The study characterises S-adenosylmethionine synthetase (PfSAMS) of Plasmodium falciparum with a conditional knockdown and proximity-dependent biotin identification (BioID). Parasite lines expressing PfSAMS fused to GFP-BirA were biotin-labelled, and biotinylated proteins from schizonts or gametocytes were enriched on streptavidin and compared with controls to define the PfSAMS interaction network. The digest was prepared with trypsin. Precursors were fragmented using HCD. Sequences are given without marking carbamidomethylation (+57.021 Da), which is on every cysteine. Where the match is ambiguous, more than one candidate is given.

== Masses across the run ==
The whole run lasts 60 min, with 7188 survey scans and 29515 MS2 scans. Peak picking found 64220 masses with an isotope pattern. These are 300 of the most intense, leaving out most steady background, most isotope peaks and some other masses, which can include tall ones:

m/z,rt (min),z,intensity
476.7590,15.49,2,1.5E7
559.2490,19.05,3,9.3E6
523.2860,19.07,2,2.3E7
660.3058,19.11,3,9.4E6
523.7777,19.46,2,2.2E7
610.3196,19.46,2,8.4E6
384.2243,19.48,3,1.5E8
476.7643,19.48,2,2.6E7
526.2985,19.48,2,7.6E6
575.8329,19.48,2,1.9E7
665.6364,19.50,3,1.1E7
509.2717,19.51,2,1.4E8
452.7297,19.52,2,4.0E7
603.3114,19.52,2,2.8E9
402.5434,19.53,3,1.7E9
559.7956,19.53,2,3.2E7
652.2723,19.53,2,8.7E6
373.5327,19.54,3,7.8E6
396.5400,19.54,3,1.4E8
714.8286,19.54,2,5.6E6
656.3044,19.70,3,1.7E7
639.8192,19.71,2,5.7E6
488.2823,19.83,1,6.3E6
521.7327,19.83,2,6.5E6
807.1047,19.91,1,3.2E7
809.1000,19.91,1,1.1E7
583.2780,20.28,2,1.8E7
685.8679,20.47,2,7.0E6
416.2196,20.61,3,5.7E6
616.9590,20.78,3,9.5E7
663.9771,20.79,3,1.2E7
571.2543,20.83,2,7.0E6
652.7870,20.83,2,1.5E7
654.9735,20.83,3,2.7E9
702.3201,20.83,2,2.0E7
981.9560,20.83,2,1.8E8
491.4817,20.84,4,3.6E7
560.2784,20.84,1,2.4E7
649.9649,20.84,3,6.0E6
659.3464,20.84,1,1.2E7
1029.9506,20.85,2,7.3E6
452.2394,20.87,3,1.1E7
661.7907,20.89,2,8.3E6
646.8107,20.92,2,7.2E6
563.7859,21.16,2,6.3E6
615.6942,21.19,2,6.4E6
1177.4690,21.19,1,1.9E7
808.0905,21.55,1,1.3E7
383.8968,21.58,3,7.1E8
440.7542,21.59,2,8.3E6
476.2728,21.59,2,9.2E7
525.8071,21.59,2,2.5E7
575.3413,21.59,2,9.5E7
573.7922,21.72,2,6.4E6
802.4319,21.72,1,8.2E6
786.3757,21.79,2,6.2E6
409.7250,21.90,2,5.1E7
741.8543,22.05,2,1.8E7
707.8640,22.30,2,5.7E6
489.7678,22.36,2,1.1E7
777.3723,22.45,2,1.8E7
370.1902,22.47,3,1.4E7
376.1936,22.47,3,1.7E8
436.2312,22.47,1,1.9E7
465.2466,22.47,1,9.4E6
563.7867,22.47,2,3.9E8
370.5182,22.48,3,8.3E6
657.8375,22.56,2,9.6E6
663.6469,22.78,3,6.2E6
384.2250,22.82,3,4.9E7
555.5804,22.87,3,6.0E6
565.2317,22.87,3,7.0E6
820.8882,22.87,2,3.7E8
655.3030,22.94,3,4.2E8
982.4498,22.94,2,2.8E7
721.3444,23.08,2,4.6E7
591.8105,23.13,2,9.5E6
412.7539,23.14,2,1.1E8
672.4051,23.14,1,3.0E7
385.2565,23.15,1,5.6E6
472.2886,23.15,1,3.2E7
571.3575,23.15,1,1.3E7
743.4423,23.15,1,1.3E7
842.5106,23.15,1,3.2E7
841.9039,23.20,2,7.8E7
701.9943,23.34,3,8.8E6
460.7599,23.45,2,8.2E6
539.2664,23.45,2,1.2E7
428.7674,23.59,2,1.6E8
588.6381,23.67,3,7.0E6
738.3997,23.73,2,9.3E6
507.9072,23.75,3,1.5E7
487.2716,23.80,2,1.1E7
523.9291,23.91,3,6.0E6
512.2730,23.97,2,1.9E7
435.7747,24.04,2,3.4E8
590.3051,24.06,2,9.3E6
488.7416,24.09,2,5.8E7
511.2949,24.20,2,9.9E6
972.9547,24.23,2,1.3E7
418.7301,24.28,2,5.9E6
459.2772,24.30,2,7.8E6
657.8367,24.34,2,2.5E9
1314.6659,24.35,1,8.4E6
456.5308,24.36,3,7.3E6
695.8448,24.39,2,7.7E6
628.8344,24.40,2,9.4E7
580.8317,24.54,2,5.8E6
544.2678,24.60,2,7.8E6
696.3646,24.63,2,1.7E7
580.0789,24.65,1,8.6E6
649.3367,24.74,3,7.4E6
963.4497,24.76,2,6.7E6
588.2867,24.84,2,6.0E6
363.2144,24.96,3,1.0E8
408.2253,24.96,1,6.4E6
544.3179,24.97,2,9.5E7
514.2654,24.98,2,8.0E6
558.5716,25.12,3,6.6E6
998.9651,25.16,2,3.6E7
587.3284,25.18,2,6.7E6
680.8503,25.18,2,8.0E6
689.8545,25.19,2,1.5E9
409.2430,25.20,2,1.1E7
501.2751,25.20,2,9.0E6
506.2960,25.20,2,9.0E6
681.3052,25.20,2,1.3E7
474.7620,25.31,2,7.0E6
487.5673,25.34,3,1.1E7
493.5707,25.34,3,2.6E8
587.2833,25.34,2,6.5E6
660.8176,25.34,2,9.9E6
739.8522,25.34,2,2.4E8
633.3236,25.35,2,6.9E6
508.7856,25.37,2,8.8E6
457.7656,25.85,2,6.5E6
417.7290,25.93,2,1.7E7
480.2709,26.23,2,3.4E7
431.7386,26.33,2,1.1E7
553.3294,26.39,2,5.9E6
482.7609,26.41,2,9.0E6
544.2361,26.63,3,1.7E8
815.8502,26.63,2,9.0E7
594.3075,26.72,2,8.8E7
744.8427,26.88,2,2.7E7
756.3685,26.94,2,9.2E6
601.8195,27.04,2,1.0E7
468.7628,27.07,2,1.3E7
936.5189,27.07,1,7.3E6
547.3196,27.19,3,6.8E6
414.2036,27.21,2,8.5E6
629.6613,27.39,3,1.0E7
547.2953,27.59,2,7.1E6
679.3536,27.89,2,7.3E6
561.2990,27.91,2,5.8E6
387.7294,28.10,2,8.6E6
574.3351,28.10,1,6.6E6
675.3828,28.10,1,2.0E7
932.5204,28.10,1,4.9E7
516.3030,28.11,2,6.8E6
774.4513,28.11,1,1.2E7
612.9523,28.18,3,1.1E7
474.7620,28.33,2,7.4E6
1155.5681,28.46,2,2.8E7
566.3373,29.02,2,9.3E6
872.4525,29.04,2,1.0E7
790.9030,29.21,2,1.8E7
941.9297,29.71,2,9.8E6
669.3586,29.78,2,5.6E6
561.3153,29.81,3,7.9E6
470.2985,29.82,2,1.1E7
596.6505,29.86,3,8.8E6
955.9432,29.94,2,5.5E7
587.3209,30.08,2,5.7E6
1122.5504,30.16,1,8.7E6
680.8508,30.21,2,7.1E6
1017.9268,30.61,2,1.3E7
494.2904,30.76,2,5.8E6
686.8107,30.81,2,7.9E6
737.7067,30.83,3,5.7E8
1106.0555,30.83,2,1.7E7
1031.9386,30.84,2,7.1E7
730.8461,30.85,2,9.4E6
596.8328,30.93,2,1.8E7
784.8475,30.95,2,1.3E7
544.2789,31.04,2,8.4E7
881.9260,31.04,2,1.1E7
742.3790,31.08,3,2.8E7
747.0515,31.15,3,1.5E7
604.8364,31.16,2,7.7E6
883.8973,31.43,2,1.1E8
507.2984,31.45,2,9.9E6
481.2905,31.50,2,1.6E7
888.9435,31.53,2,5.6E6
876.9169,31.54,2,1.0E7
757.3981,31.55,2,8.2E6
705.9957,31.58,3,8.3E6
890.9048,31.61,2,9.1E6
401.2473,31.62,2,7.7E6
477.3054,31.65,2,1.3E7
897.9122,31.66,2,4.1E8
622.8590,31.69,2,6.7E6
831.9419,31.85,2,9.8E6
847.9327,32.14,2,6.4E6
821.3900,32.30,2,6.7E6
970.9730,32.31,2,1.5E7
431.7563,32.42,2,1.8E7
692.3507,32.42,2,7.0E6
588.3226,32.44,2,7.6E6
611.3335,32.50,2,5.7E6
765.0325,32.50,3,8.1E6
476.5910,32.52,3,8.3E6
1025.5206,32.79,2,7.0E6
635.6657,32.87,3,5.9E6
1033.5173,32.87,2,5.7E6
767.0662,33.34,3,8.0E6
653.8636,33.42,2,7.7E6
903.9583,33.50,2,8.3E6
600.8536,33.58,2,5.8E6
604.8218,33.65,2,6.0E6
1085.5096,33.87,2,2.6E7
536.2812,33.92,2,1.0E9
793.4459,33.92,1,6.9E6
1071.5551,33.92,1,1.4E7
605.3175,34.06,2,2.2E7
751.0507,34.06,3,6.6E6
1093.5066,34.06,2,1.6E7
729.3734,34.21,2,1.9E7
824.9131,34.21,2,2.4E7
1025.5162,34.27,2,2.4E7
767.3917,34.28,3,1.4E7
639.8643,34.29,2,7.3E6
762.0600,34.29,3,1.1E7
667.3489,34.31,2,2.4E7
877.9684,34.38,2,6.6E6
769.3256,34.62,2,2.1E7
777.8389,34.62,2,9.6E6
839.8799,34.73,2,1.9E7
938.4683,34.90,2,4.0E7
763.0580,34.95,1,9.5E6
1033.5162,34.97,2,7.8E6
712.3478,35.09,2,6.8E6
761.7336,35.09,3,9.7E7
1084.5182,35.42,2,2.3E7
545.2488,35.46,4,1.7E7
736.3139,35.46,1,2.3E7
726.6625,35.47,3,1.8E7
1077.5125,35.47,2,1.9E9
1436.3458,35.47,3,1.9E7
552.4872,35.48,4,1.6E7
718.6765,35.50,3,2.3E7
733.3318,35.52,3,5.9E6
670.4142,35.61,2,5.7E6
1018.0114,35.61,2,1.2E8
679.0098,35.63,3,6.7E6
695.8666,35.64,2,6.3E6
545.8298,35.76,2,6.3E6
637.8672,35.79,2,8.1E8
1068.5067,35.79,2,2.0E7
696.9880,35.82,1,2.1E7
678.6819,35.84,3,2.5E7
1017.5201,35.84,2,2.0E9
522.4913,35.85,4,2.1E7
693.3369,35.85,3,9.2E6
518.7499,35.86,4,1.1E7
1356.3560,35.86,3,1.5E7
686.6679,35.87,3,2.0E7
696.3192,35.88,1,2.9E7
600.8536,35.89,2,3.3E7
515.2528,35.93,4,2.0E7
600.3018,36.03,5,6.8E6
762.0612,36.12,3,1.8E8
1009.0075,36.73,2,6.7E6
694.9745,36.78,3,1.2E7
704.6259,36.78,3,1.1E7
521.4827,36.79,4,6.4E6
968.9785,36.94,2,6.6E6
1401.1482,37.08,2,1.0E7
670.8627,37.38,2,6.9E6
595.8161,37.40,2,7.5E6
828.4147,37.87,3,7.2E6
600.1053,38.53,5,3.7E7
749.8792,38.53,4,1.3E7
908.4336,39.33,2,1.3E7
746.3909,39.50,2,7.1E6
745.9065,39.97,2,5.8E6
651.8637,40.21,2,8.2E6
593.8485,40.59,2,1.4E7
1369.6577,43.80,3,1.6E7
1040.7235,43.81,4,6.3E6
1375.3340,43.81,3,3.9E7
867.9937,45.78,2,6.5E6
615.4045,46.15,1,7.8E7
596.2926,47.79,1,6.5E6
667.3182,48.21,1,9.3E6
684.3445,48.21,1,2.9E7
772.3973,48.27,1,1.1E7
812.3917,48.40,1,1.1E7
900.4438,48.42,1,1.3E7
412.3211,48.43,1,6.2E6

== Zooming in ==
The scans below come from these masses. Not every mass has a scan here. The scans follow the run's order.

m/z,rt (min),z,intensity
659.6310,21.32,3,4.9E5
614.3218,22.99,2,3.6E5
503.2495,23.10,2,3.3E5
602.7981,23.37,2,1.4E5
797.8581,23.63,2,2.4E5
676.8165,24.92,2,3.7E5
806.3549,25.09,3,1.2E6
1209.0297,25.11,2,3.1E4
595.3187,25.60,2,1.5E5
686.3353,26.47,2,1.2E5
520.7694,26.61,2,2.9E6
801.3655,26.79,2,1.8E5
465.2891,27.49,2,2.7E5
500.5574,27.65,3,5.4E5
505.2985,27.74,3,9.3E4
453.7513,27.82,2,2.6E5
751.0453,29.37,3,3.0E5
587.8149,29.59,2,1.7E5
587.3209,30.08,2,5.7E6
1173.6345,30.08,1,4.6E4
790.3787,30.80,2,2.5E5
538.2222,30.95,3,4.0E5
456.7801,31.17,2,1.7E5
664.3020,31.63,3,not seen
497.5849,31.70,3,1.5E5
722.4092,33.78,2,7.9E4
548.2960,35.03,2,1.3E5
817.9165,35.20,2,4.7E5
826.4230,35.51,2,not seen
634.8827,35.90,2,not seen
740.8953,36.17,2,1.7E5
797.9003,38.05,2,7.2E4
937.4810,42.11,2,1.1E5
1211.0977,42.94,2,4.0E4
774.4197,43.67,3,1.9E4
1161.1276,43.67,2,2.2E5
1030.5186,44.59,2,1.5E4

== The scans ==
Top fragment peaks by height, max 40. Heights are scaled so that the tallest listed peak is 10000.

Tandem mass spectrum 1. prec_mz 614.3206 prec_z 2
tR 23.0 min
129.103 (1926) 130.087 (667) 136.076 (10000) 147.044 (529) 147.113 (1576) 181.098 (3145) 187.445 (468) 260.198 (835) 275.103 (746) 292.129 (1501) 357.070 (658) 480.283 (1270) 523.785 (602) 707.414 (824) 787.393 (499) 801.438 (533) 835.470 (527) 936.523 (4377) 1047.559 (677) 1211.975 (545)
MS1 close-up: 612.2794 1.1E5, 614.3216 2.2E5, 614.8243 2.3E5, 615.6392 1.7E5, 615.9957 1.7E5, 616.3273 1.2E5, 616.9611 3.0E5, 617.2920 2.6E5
Best hit: YQTQNLGYIK
Match probability: 90%
Matched peaks:
129.10: y1-18
130.09: y1-17
136.08: Y immonium
147.11: y1
260.20: y2
275.10: b2-17
292.13: b2
480.28: y4
523.79: y9-18^2
707.41: y6
835.47: y7
936.52: y8
1047.56: y9-17

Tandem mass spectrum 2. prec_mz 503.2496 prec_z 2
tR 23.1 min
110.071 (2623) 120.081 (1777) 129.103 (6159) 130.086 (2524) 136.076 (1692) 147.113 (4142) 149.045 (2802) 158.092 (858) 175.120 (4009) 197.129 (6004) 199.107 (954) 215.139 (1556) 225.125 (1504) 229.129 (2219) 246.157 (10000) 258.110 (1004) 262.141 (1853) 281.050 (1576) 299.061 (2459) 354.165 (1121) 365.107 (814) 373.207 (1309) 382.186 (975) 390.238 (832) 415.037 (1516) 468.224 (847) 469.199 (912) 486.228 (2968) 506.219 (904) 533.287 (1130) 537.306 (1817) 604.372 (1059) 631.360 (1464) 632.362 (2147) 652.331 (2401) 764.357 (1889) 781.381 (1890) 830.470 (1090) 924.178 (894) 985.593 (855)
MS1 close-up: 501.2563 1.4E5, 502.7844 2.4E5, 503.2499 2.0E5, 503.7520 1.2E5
Best hit: [Gln->pyro-Glu]-QLEDFKDK
Match probability: 99%
Matched peaks:
120.08: F immonium
129.10: y1-18
130.09: y1-17
147.11: y1
197.13: a2
225.13: b2
262.14: y2
354.17: b3
373.21: y3-17
382.19: y6-18^2
390.24: y3
469.20: b4
537.31: y4
652.33: y5
764.36: y6-17
781.38: y6

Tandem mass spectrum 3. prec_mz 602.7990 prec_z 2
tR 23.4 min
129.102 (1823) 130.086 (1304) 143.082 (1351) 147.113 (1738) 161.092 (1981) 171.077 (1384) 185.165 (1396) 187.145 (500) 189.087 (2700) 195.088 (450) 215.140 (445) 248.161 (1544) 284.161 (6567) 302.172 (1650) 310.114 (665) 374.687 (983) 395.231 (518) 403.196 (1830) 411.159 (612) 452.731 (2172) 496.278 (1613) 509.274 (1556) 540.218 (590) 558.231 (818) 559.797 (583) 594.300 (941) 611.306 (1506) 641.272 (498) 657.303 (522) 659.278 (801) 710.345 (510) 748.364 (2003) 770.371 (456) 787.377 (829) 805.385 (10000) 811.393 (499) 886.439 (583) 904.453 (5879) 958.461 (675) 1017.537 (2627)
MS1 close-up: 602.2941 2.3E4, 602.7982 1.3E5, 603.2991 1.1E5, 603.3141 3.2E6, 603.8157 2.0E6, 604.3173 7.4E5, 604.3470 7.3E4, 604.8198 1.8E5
Best hit: no reliable match
A peptide near this m/z would explain some peaks: STLVGHDTFTK (2+, m/z 603.31): y1 147.11, b2 189.09, y2 248.16, b3 302.17, y3 395.23, y4 496.28, y5 611.31, b7 710.35, y6 748.36, y7 805.39, b8 811.39, y8 904.45, b9 958.46, y9 1017.54

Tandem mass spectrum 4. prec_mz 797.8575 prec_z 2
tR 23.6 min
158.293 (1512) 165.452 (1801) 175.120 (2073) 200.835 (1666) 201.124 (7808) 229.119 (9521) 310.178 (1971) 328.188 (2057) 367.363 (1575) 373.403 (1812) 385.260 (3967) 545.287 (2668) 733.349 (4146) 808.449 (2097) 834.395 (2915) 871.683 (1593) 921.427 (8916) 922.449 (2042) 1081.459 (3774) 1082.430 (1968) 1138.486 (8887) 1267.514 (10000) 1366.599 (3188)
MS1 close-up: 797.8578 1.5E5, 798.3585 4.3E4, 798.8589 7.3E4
Best hit: EVVEGCSTGMCPLR
Match probability: 99%
Matched peaks:
175.12: y1
201.12: a2
229.12: b2
310.18: b3-18
328.19: b3
385.26: y3
545.29: y4
733.35: y6
834.40: y7
921.43: y8
1081.46: y9
1138.49: y10
1267.51: y11
1366.60: y12

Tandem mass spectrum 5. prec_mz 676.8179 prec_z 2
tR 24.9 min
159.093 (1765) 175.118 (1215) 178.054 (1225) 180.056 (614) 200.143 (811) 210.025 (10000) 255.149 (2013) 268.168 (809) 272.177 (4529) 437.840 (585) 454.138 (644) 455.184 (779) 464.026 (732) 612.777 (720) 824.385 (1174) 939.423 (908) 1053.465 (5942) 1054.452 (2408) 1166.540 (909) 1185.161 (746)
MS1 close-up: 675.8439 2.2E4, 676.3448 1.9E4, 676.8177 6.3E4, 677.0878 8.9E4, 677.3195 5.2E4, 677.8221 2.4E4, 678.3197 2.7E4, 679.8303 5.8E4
Best hit: WINDTNSFAER
Match probability: 99%
Matched peaks:
159.09: W immonium
175.12: y1
272.18: a2
824.39: y7
939.42: y8
1053.47: y9
1166.54: y10

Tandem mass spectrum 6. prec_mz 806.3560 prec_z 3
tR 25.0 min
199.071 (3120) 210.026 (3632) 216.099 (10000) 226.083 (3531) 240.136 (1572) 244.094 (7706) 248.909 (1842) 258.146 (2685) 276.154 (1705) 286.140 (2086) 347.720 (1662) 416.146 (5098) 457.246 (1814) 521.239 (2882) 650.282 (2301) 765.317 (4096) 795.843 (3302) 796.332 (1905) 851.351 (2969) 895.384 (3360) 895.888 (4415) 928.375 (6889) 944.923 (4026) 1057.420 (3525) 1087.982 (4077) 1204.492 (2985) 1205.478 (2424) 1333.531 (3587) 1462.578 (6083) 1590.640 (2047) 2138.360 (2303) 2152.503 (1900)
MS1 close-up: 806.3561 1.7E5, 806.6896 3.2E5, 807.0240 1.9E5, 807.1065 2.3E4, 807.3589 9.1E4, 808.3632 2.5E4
Best hit: NEGDLVAQKEEFEYDENMEK
Match probability: 99%
Matched peaks:
216.10: a2
226.08: b2-18
244.09: b2
258.15: y2-18
276.15: y2
286.14: int(GDL)
416.15: b4
457.25: int(AQKE)
521.24: y4
650.28: y5
765.32: y6
795.84: y12^2
851.35: y13-17^2
895.38: y14^2
895.89: y14^2+i
928.38: y7
944.92: y15^2
1057.42: y8
1204.49: y9
1333.53: y10
1462.58: y11
1590.64: y12

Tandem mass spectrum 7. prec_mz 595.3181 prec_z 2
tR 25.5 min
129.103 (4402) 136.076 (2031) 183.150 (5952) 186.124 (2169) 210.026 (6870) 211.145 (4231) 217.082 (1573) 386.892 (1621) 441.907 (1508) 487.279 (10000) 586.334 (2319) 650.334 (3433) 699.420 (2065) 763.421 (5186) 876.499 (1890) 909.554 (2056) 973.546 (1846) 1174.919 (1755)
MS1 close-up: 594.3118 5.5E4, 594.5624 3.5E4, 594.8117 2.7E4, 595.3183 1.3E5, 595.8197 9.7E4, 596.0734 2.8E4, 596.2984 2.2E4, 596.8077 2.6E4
Best hit: TDPLIM[Oxidation]NTIR
Match probability: 90%
Matched peaks:
217.08: b2
487.28: y8^2
586.33: y5-64
650.33: y5
699.42: y6-64
763.42: y6
876.50: y7
909.55: y8-64
973.55: y8

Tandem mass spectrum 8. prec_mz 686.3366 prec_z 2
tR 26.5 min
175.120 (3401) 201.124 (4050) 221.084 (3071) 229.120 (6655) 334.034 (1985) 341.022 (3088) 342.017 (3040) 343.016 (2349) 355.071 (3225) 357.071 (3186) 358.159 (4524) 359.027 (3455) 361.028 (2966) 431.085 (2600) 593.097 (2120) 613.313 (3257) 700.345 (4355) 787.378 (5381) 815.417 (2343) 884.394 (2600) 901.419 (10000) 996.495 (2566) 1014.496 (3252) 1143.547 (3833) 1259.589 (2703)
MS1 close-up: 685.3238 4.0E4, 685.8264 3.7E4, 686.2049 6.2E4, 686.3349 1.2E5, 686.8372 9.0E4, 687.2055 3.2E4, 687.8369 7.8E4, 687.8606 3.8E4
Best hit: LDELNSSYFQR
Match probability: 99%
Matched peaks:
175.12: y1
201.12: a2
229.12: b2
358.16: b3
613.31: y4
700.35: y5
787.38: y6
884.39: y7-17
901.42: y7
996.50: y8-18
1014.50: y8
1143.55: y9

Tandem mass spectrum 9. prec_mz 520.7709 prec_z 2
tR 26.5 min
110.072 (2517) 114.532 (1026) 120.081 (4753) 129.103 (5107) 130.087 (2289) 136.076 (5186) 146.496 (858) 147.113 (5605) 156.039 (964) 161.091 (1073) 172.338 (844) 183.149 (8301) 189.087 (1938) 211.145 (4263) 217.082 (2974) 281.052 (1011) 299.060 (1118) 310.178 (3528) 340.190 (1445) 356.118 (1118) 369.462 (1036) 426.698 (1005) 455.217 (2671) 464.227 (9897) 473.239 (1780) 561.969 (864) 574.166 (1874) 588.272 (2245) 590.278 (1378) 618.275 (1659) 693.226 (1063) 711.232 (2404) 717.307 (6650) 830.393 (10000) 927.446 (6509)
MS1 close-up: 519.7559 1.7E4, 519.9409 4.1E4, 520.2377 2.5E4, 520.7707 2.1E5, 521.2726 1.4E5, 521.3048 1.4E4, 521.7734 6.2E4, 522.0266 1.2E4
Best hit: LPLEDYYK
Match probability: 99%
Matched peaks:
129.10: y1-18
130.09: y1-17
136.08: Y immonium
147.11: y1
183.15: a2
211.15: b2
310.18: y2
340.19: int(PLE)
455.22: y7-18^2
464.23: y7^2
473.24: y3
588.27: y4
618.28: int(PLEDY)
717.31: y5
830.39: y6
927.45: y7

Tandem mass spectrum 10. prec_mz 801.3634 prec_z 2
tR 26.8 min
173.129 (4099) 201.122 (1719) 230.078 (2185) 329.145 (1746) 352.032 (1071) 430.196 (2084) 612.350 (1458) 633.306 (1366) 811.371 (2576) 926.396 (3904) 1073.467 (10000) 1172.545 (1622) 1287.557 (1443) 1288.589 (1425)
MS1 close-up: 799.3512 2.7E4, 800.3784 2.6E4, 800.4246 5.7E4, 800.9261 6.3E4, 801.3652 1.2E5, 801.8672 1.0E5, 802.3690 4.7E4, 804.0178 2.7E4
Best hit: SLNDVFDNNSSYAR
Match probability: 90%
Matched peaks:
173.13: a2
201.12: b2
230.08: int(ND)
329.15: int(NDV)
430.20: b4
811.37: y7
926.40: y8
1073.47: y9
1172.55: y10
1287.56: y11

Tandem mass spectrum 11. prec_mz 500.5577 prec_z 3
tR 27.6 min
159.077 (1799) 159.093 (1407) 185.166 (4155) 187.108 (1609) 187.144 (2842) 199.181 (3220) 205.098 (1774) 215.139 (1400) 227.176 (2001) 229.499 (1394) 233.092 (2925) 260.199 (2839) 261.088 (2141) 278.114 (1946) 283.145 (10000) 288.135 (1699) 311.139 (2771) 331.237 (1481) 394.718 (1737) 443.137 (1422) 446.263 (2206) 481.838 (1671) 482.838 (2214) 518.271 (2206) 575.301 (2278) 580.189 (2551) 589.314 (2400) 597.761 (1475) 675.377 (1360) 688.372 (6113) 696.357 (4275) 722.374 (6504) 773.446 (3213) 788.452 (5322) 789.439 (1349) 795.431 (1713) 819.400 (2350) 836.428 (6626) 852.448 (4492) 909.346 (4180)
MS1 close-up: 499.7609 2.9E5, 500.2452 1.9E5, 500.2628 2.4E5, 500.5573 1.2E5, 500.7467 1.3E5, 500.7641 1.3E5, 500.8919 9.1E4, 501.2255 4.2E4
Best hit: none found

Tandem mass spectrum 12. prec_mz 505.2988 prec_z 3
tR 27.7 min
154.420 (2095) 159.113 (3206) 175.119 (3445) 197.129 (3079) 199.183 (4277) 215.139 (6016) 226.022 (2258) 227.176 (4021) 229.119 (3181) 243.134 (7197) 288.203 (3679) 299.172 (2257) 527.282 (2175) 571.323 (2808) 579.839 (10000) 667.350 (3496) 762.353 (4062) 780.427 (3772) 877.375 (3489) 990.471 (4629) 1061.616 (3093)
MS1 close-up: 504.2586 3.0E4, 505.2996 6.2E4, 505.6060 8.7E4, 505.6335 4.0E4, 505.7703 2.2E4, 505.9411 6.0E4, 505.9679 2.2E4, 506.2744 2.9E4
Best hit: not identified

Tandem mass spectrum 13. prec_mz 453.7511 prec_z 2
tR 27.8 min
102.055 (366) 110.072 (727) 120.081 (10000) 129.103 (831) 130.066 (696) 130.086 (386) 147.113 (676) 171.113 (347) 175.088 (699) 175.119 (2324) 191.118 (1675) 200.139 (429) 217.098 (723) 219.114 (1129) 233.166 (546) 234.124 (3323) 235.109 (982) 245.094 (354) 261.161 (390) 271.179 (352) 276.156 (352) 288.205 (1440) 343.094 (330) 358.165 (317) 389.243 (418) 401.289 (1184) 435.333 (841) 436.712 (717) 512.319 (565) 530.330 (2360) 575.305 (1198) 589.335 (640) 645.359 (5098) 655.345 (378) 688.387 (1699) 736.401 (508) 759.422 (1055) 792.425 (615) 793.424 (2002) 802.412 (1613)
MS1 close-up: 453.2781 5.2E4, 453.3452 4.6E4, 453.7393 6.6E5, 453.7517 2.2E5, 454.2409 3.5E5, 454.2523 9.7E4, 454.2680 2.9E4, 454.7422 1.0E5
Best hit: FAIGELEK
Match probability: 99%
Matched peaks:
102.06: E immonium
120.08: F immonium
129.10: y1-18
130.09: y1-17
147.11: y1
191.12: a2
219.11: b2
276.16: y2
389.24: y3
575.31: y5
688.39: y6
759.42: y7
Apparently also in the isolation window: NFDEILR (2+, m/z 453.74): y1 175.12, y2 288.21, y3 401.29, y4 530.33, y5 645.36, y6 792.43

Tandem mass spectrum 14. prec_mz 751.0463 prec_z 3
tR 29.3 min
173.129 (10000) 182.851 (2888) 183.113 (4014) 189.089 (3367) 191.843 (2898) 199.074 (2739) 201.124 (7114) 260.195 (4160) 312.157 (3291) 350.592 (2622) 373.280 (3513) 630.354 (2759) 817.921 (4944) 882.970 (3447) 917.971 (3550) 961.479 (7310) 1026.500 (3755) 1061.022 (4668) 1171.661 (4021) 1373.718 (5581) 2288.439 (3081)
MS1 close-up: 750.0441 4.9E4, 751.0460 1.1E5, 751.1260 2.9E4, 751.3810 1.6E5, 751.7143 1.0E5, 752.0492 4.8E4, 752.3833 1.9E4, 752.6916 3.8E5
Best hit: LSESAENFDSLDNKNDVLLK
Match probability: 90%
Matched peaks:
173.13: a2
183.11: b2-18
201.12: b2
260.20: y2
312.16: b3-18
373.28: y3
817.92: y14^2
917.97: y16^2
961.48: y17^2
1061.02: y19-17^2
1171.66: y10
1373.72: y12

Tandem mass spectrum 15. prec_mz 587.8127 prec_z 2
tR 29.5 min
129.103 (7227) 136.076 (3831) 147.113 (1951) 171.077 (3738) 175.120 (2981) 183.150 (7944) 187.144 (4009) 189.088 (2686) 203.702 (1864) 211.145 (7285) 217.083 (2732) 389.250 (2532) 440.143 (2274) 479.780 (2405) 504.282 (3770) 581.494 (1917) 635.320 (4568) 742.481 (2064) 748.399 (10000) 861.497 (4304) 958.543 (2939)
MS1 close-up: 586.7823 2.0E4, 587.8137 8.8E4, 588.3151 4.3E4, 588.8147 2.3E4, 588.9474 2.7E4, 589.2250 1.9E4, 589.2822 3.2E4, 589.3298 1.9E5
Compared with scan 7, the neutral mass is about 15.01 Da lighter. The peaks in common include scan 7's b2. Shifted by that mass, divided by the ion's charge: scan 7's y5 to 635.32, y6 to 748.40, y7 to 861.50, y8 to 958.54, y8^2 to 479.78.
Best hit: TDPLIMN[Deamidated]TIR
Match probability: 98%
Matched peaks:
175.12: y1
183.15: int(PL-28)
189.09: a2
211.15: int(PL)
217.08: b2
389.25: y3
479.78: y8^2
504.28: y4
635.32: y5
748.40: y6
861.50: y7
958.54: y8

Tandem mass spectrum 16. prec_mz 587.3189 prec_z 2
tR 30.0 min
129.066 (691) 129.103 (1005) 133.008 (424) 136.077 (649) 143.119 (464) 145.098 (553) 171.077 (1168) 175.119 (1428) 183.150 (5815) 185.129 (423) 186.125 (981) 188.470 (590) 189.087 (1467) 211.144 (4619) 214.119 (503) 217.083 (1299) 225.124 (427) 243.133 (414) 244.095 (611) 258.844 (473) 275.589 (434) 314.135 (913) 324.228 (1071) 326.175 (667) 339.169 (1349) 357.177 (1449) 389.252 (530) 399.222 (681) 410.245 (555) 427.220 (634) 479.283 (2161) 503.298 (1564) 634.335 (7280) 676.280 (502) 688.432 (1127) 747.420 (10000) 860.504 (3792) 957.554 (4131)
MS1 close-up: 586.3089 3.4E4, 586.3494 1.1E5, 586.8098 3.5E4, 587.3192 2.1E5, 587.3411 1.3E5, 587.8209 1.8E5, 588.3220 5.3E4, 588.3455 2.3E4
Against scan 15, this peptide measures about 0.99 Da lighter. Shared peaks include scan 15's b2, y1 and y3. Moved by the same mass: that scan's y4 to 503.30, y5 to 634.34, y6 to 747.42, y7 to 860.50, y8 to 957.55.
Best hit: TDPLIMNTIR
Match probability: 99%
Matched peaks:
175.12: y1
183.15: int(PL-28)
189.09: a2
211.14: int(PL)
217.08: b2
314.14: b3
324.23: int(PLI)
326.18: int(DPL)
389.25: y3
427.22: b4
479.28: y8^2
503.30: y4
634.34: y5
747.42: y6
860.50: y7
957.55: y8

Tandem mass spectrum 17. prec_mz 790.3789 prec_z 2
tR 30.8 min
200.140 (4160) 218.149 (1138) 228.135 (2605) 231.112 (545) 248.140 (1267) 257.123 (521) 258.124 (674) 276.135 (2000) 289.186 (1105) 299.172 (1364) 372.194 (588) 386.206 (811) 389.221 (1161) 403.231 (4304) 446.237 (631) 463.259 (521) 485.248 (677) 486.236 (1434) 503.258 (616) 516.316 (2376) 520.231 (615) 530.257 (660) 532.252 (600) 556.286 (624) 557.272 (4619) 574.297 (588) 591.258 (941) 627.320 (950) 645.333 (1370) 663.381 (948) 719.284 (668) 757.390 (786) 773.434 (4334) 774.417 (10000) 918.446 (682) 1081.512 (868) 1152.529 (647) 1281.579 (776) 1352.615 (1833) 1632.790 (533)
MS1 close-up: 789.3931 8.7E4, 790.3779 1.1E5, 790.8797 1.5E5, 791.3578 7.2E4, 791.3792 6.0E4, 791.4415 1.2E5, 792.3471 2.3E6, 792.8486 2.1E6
Best hit: NIAEAYDVLADEEK
Match probability: 99%
Matched peaks:
200.14: a2
228.14: b2
299.17: b3
520.23: y4
532.25: y9-18^2
591.26: y5
918.45: y8
1081.51: y9
1152.53: y10
1281.58: y11
1352.62: y12

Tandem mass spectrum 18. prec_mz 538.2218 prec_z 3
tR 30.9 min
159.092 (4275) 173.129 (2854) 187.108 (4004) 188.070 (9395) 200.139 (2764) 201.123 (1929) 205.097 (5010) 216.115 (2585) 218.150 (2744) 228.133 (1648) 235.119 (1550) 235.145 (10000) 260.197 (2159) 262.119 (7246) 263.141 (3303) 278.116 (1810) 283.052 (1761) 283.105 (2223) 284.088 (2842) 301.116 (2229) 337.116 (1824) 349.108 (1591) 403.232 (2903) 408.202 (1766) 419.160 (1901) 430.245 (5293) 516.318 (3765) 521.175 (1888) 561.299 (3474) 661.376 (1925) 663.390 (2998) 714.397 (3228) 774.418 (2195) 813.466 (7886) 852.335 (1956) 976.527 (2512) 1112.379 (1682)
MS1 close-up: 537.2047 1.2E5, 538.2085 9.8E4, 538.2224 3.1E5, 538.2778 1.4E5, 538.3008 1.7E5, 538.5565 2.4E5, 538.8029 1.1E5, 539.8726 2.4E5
Best hit: no confident match

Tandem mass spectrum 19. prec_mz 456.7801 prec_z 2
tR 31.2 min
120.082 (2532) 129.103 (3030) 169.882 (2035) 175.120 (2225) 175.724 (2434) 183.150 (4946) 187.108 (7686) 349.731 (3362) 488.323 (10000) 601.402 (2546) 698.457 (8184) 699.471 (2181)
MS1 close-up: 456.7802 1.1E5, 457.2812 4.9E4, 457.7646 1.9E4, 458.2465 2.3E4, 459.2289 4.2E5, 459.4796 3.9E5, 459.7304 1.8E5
Best hit: DVPISIIR
Match probability: 99%
Matched peaks:
175.12: y1
187.11: a2
349.73: y6^2
488.32: y4
601.40: y5
698.46: y6

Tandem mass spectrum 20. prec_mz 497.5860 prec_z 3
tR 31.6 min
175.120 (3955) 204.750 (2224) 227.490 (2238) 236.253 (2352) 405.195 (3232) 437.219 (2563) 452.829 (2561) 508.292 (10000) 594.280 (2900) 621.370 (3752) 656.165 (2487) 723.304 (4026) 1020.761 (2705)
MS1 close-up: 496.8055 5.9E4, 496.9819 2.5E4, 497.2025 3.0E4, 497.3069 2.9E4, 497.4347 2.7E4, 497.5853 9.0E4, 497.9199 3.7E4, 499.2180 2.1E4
Best hit: HGELGDNFLYGIR
Match probability: 90%
Matched peaks:
175.12: y1
437.22: b4
508.29: y4
621.37: y5
723.30: b7

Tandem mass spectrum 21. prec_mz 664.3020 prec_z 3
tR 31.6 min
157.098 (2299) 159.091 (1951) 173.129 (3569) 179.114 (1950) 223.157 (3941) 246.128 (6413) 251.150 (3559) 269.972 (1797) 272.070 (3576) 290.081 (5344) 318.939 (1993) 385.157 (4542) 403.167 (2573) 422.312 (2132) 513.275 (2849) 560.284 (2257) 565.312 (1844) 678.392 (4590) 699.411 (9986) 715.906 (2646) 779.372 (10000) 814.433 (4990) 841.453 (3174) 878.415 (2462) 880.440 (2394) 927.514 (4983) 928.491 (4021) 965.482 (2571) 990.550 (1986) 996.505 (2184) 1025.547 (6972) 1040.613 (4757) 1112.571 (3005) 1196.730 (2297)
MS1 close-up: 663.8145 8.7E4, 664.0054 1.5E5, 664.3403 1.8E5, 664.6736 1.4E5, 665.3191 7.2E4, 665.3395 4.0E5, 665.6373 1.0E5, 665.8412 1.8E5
Best hit: none found
A peptide near this m/z would explain some peaks: HLINADDVSPSYINLYR (3+, m/z 664.01): b2 251.15, y4 565.31, y5 678.39, b7 779.37, y6 841.45, y7 928.49, y8 1025.55, y9 1112.57

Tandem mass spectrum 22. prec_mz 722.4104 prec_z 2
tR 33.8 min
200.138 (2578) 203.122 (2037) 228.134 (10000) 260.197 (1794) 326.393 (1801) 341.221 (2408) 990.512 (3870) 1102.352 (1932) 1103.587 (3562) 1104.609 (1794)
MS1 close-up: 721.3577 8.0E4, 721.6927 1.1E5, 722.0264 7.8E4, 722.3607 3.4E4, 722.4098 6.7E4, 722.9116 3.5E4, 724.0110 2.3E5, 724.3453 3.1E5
Best hit: INILGTNEITDIK
Match probability: 90%
Matched peaks:
200.14: a2
228.13: b2
260.20: y2
341.22: b3
990.51: y9
1103.59: y10

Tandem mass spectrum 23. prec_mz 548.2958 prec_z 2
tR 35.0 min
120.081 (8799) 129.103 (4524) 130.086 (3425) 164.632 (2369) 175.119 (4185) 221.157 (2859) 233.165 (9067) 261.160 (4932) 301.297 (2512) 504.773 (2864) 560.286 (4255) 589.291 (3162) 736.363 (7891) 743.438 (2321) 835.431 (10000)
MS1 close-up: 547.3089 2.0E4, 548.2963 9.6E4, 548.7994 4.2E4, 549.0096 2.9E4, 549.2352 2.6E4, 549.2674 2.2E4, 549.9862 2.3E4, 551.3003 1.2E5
Best hit: FIVFEGLDR
Match probability: 99%
Matched peaks:
120.08: F immonium
175.12: y1
233.17: a2
261.16: b2
589.29: y5
736.36: y6
835.43: y7

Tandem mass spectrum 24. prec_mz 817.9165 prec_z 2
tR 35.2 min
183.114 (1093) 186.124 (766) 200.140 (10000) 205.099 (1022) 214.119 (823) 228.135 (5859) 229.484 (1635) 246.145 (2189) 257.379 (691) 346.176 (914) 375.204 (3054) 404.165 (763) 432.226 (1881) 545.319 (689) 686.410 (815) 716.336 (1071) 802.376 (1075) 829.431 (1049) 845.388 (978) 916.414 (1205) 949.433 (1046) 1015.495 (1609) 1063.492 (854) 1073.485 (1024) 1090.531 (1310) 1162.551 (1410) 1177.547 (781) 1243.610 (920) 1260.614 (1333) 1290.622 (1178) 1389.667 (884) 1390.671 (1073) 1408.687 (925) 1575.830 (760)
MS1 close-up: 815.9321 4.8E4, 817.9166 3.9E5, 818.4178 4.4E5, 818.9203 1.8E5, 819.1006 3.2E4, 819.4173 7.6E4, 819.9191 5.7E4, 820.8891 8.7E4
Best hit: NLFGIECDKVNVLN
Match probability: 99%
Matched peaks:
186.12: int(VN-28)
200.14: a2
205.10: int(FG)
214.12: int(VN)
228.14: b2
246.15: y2
375.20: b3
432.23: b4
545.32: b5
686.41: y6
1073.49: y9-17
1090.53: y9
1243.61: y11-17
1260.61: y11
1290.62: b11
1389.67: b12
1390.67: y12-17

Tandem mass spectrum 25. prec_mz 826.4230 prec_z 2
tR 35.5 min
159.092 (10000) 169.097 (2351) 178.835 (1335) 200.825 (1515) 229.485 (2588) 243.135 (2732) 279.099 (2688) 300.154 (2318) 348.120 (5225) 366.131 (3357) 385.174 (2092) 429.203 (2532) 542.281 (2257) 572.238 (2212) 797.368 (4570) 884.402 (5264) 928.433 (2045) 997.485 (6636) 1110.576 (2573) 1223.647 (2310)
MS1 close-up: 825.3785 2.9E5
Best hit: GELELIISPYTDSSK
Match probability: 90%
Matched peaks:
243.14: int(EL)
300.15: b3
429.20: b4
542.28: b5
797.37: y7
884.40: y8
997.49: y9
1110.58: y10
1223.65: y11

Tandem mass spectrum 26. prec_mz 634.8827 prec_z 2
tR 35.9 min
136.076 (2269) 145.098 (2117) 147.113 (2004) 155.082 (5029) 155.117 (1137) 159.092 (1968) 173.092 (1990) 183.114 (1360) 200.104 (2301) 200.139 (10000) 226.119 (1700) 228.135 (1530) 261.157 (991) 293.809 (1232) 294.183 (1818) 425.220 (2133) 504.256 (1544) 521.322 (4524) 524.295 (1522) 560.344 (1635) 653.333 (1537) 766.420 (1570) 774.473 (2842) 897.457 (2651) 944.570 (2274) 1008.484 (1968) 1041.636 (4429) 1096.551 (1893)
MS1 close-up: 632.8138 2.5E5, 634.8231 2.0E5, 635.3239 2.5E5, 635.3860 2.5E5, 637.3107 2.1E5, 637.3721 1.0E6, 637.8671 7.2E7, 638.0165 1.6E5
Best hit: NIPGITLLNVSK
Match probability: 85%
Matched peaks:
147.11: y1
155.08: int(PG)
200.14: a2
228.14: b2
521.32: y10^2
560.34: y5
774.47: y7
944.57: y9
1041.64: y10
Apparently also in the isolation window: ATAQMLEVMFK (2+, m/z 634.82): b2 173.09, y2 294.18, y3 425.22, y4 524.30, y5 653.33, y6 766.42, y7 897.46, y9 1096.55

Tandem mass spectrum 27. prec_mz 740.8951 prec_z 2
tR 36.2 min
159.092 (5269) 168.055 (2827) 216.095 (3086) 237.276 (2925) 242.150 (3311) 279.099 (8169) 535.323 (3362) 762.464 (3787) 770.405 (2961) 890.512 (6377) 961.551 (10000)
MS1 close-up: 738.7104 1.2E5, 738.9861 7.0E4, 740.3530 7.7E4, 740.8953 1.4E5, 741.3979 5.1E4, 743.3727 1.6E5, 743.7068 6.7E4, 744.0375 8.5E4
Best hit: YDLQAGANIAGFLK
Match probability: 90%
Matched peaks:
242.15: int(LQ)
279.10: b2
535.32: y5
890.51: y9
961.55: y10

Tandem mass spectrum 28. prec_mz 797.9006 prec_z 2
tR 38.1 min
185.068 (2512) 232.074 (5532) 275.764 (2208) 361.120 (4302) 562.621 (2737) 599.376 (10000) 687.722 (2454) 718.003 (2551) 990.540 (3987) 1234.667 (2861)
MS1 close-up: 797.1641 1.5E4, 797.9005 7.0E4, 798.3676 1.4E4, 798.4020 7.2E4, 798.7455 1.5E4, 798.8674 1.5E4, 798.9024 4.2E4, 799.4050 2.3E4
Best hit: ACELMYLDPELIK
Match probability: 90%
Matched peaks:
232.07: b2
361.12: b3
599.38: y5
990.54: y8
1234.67: y10

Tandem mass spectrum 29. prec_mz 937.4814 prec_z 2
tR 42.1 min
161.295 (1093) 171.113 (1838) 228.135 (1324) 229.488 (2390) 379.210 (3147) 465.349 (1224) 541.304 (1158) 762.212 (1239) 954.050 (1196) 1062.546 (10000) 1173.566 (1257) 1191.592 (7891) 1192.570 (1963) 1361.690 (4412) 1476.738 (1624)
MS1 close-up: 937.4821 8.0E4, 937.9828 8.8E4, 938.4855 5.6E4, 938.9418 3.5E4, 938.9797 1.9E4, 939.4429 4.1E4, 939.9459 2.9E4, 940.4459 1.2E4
Best hit: GLLNDGIEPNMIIDGFR
Match probability: 90%
Matched peaks:
171.11: b2
228.14: int(LN)
379.21: y3
1062.55: y9
1173.57: y10-18
1191.59: y10
1361.69: y12
1476.74: y13

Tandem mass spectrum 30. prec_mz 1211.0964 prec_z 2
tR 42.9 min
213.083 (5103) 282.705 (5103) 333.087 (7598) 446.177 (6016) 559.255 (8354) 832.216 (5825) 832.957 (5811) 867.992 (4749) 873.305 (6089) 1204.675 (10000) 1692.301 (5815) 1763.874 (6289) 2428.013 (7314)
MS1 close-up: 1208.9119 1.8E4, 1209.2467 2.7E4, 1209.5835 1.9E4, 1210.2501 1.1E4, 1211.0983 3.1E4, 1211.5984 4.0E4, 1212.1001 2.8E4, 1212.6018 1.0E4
Best hit: N[Deamidated]GCILVGEGANMPSTVDAINLFK
Match probability: 60%
Matched peaks:
333.09: b3
446.18: b4
559.26: b5
1204.68: y11
1763.87: y17

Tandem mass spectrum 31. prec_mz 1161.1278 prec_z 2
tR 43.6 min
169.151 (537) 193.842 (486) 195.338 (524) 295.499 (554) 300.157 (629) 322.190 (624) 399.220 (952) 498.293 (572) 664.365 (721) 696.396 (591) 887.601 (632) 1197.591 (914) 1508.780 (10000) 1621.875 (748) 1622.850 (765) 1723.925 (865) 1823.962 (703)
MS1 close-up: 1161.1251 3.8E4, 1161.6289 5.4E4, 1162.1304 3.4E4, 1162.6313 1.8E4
Best hit: LGEVVTTIPTIGFNVETVEFR
Match probability: 90%
Matched peaks:
300.16: b3
322.19: y2
399.22: b4
498.29: b5
1197.59: y10
1508.78: y13
1621.88: y14
1823.96: y16

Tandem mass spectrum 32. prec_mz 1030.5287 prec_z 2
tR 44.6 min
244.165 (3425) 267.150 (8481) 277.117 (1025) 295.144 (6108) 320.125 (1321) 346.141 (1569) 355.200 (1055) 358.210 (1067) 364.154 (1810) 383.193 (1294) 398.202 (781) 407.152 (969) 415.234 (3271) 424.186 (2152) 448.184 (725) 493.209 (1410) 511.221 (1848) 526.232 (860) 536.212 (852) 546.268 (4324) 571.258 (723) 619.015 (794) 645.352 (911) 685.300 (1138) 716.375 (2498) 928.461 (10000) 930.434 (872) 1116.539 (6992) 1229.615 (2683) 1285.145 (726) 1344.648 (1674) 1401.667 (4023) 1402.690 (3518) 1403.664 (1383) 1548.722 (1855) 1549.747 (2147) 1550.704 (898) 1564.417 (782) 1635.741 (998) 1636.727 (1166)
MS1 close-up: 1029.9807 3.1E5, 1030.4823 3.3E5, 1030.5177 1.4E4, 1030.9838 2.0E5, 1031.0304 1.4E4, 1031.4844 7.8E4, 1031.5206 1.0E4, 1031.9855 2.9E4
Best hit: unknown

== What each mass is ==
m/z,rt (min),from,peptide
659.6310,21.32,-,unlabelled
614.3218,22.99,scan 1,YQTQNLGYIK
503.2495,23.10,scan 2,[Gln->pyro-Glu]-QLEDFKDK
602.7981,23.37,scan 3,unlabelled
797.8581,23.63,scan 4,EVVEGCSTGMCPLR
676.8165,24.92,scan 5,WINDTNSFAER
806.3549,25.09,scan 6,NEGDLVAQKEEFEYDENMEK
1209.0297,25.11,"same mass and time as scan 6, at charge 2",NEGDLVAQKEEFEYDENMEK
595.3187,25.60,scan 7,TDPLIM[Oxidation]NTIR
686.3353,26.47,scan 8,LDELNSSYFQR
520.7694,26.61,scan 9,LPLEDYYK
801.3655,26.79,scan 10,SLNDVFDNNSSYAR
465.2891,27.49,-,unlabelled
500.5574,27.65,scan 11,unlabelled
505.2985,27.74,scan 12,unlabelled
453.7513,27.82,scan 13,FAIGELEK
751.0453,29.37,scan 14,LSESAENFDSLDNKNDVLLK
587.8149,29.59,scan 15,TDPLIMN[Deamidated]TIR
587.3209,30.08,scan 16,TDPLIMNTIR
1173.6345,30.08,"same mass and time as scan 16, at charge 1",TDPLIMNTIR
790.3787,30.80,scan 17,NIAEAYDVLADEEK
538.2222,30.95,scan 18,unlabelled
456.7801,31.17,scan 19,DVPISIIR
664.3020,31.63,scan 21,unlabelled
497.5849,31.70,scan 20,HGELGDNFLYGIR
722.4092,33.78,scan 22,INILGTNEITDIK
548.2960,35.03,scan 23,FIVFEGLDR
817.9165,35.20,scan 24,NLFGIECDKVNVLN
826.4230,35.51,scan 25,GELELIISPYTDSSK
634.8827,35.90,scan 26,NIPGITLLNVSK
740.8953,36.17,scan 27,YDLQAGANIAGFLK
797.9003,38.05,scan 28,ACELMYLDPELIK
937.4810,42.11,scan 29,GLLNDGIEPNMIIDGFR
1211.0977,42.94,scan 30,N[Deamidated]GCILVGEGANMPSTVDAINLFK (uncertain)
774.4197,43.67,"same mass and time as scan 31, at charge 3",LGEVVTTIPTIGFNVETVEFR
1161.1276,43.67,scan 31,LGEVVTTIPTIGFNVETVEFR
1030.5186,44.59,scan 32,unlabelled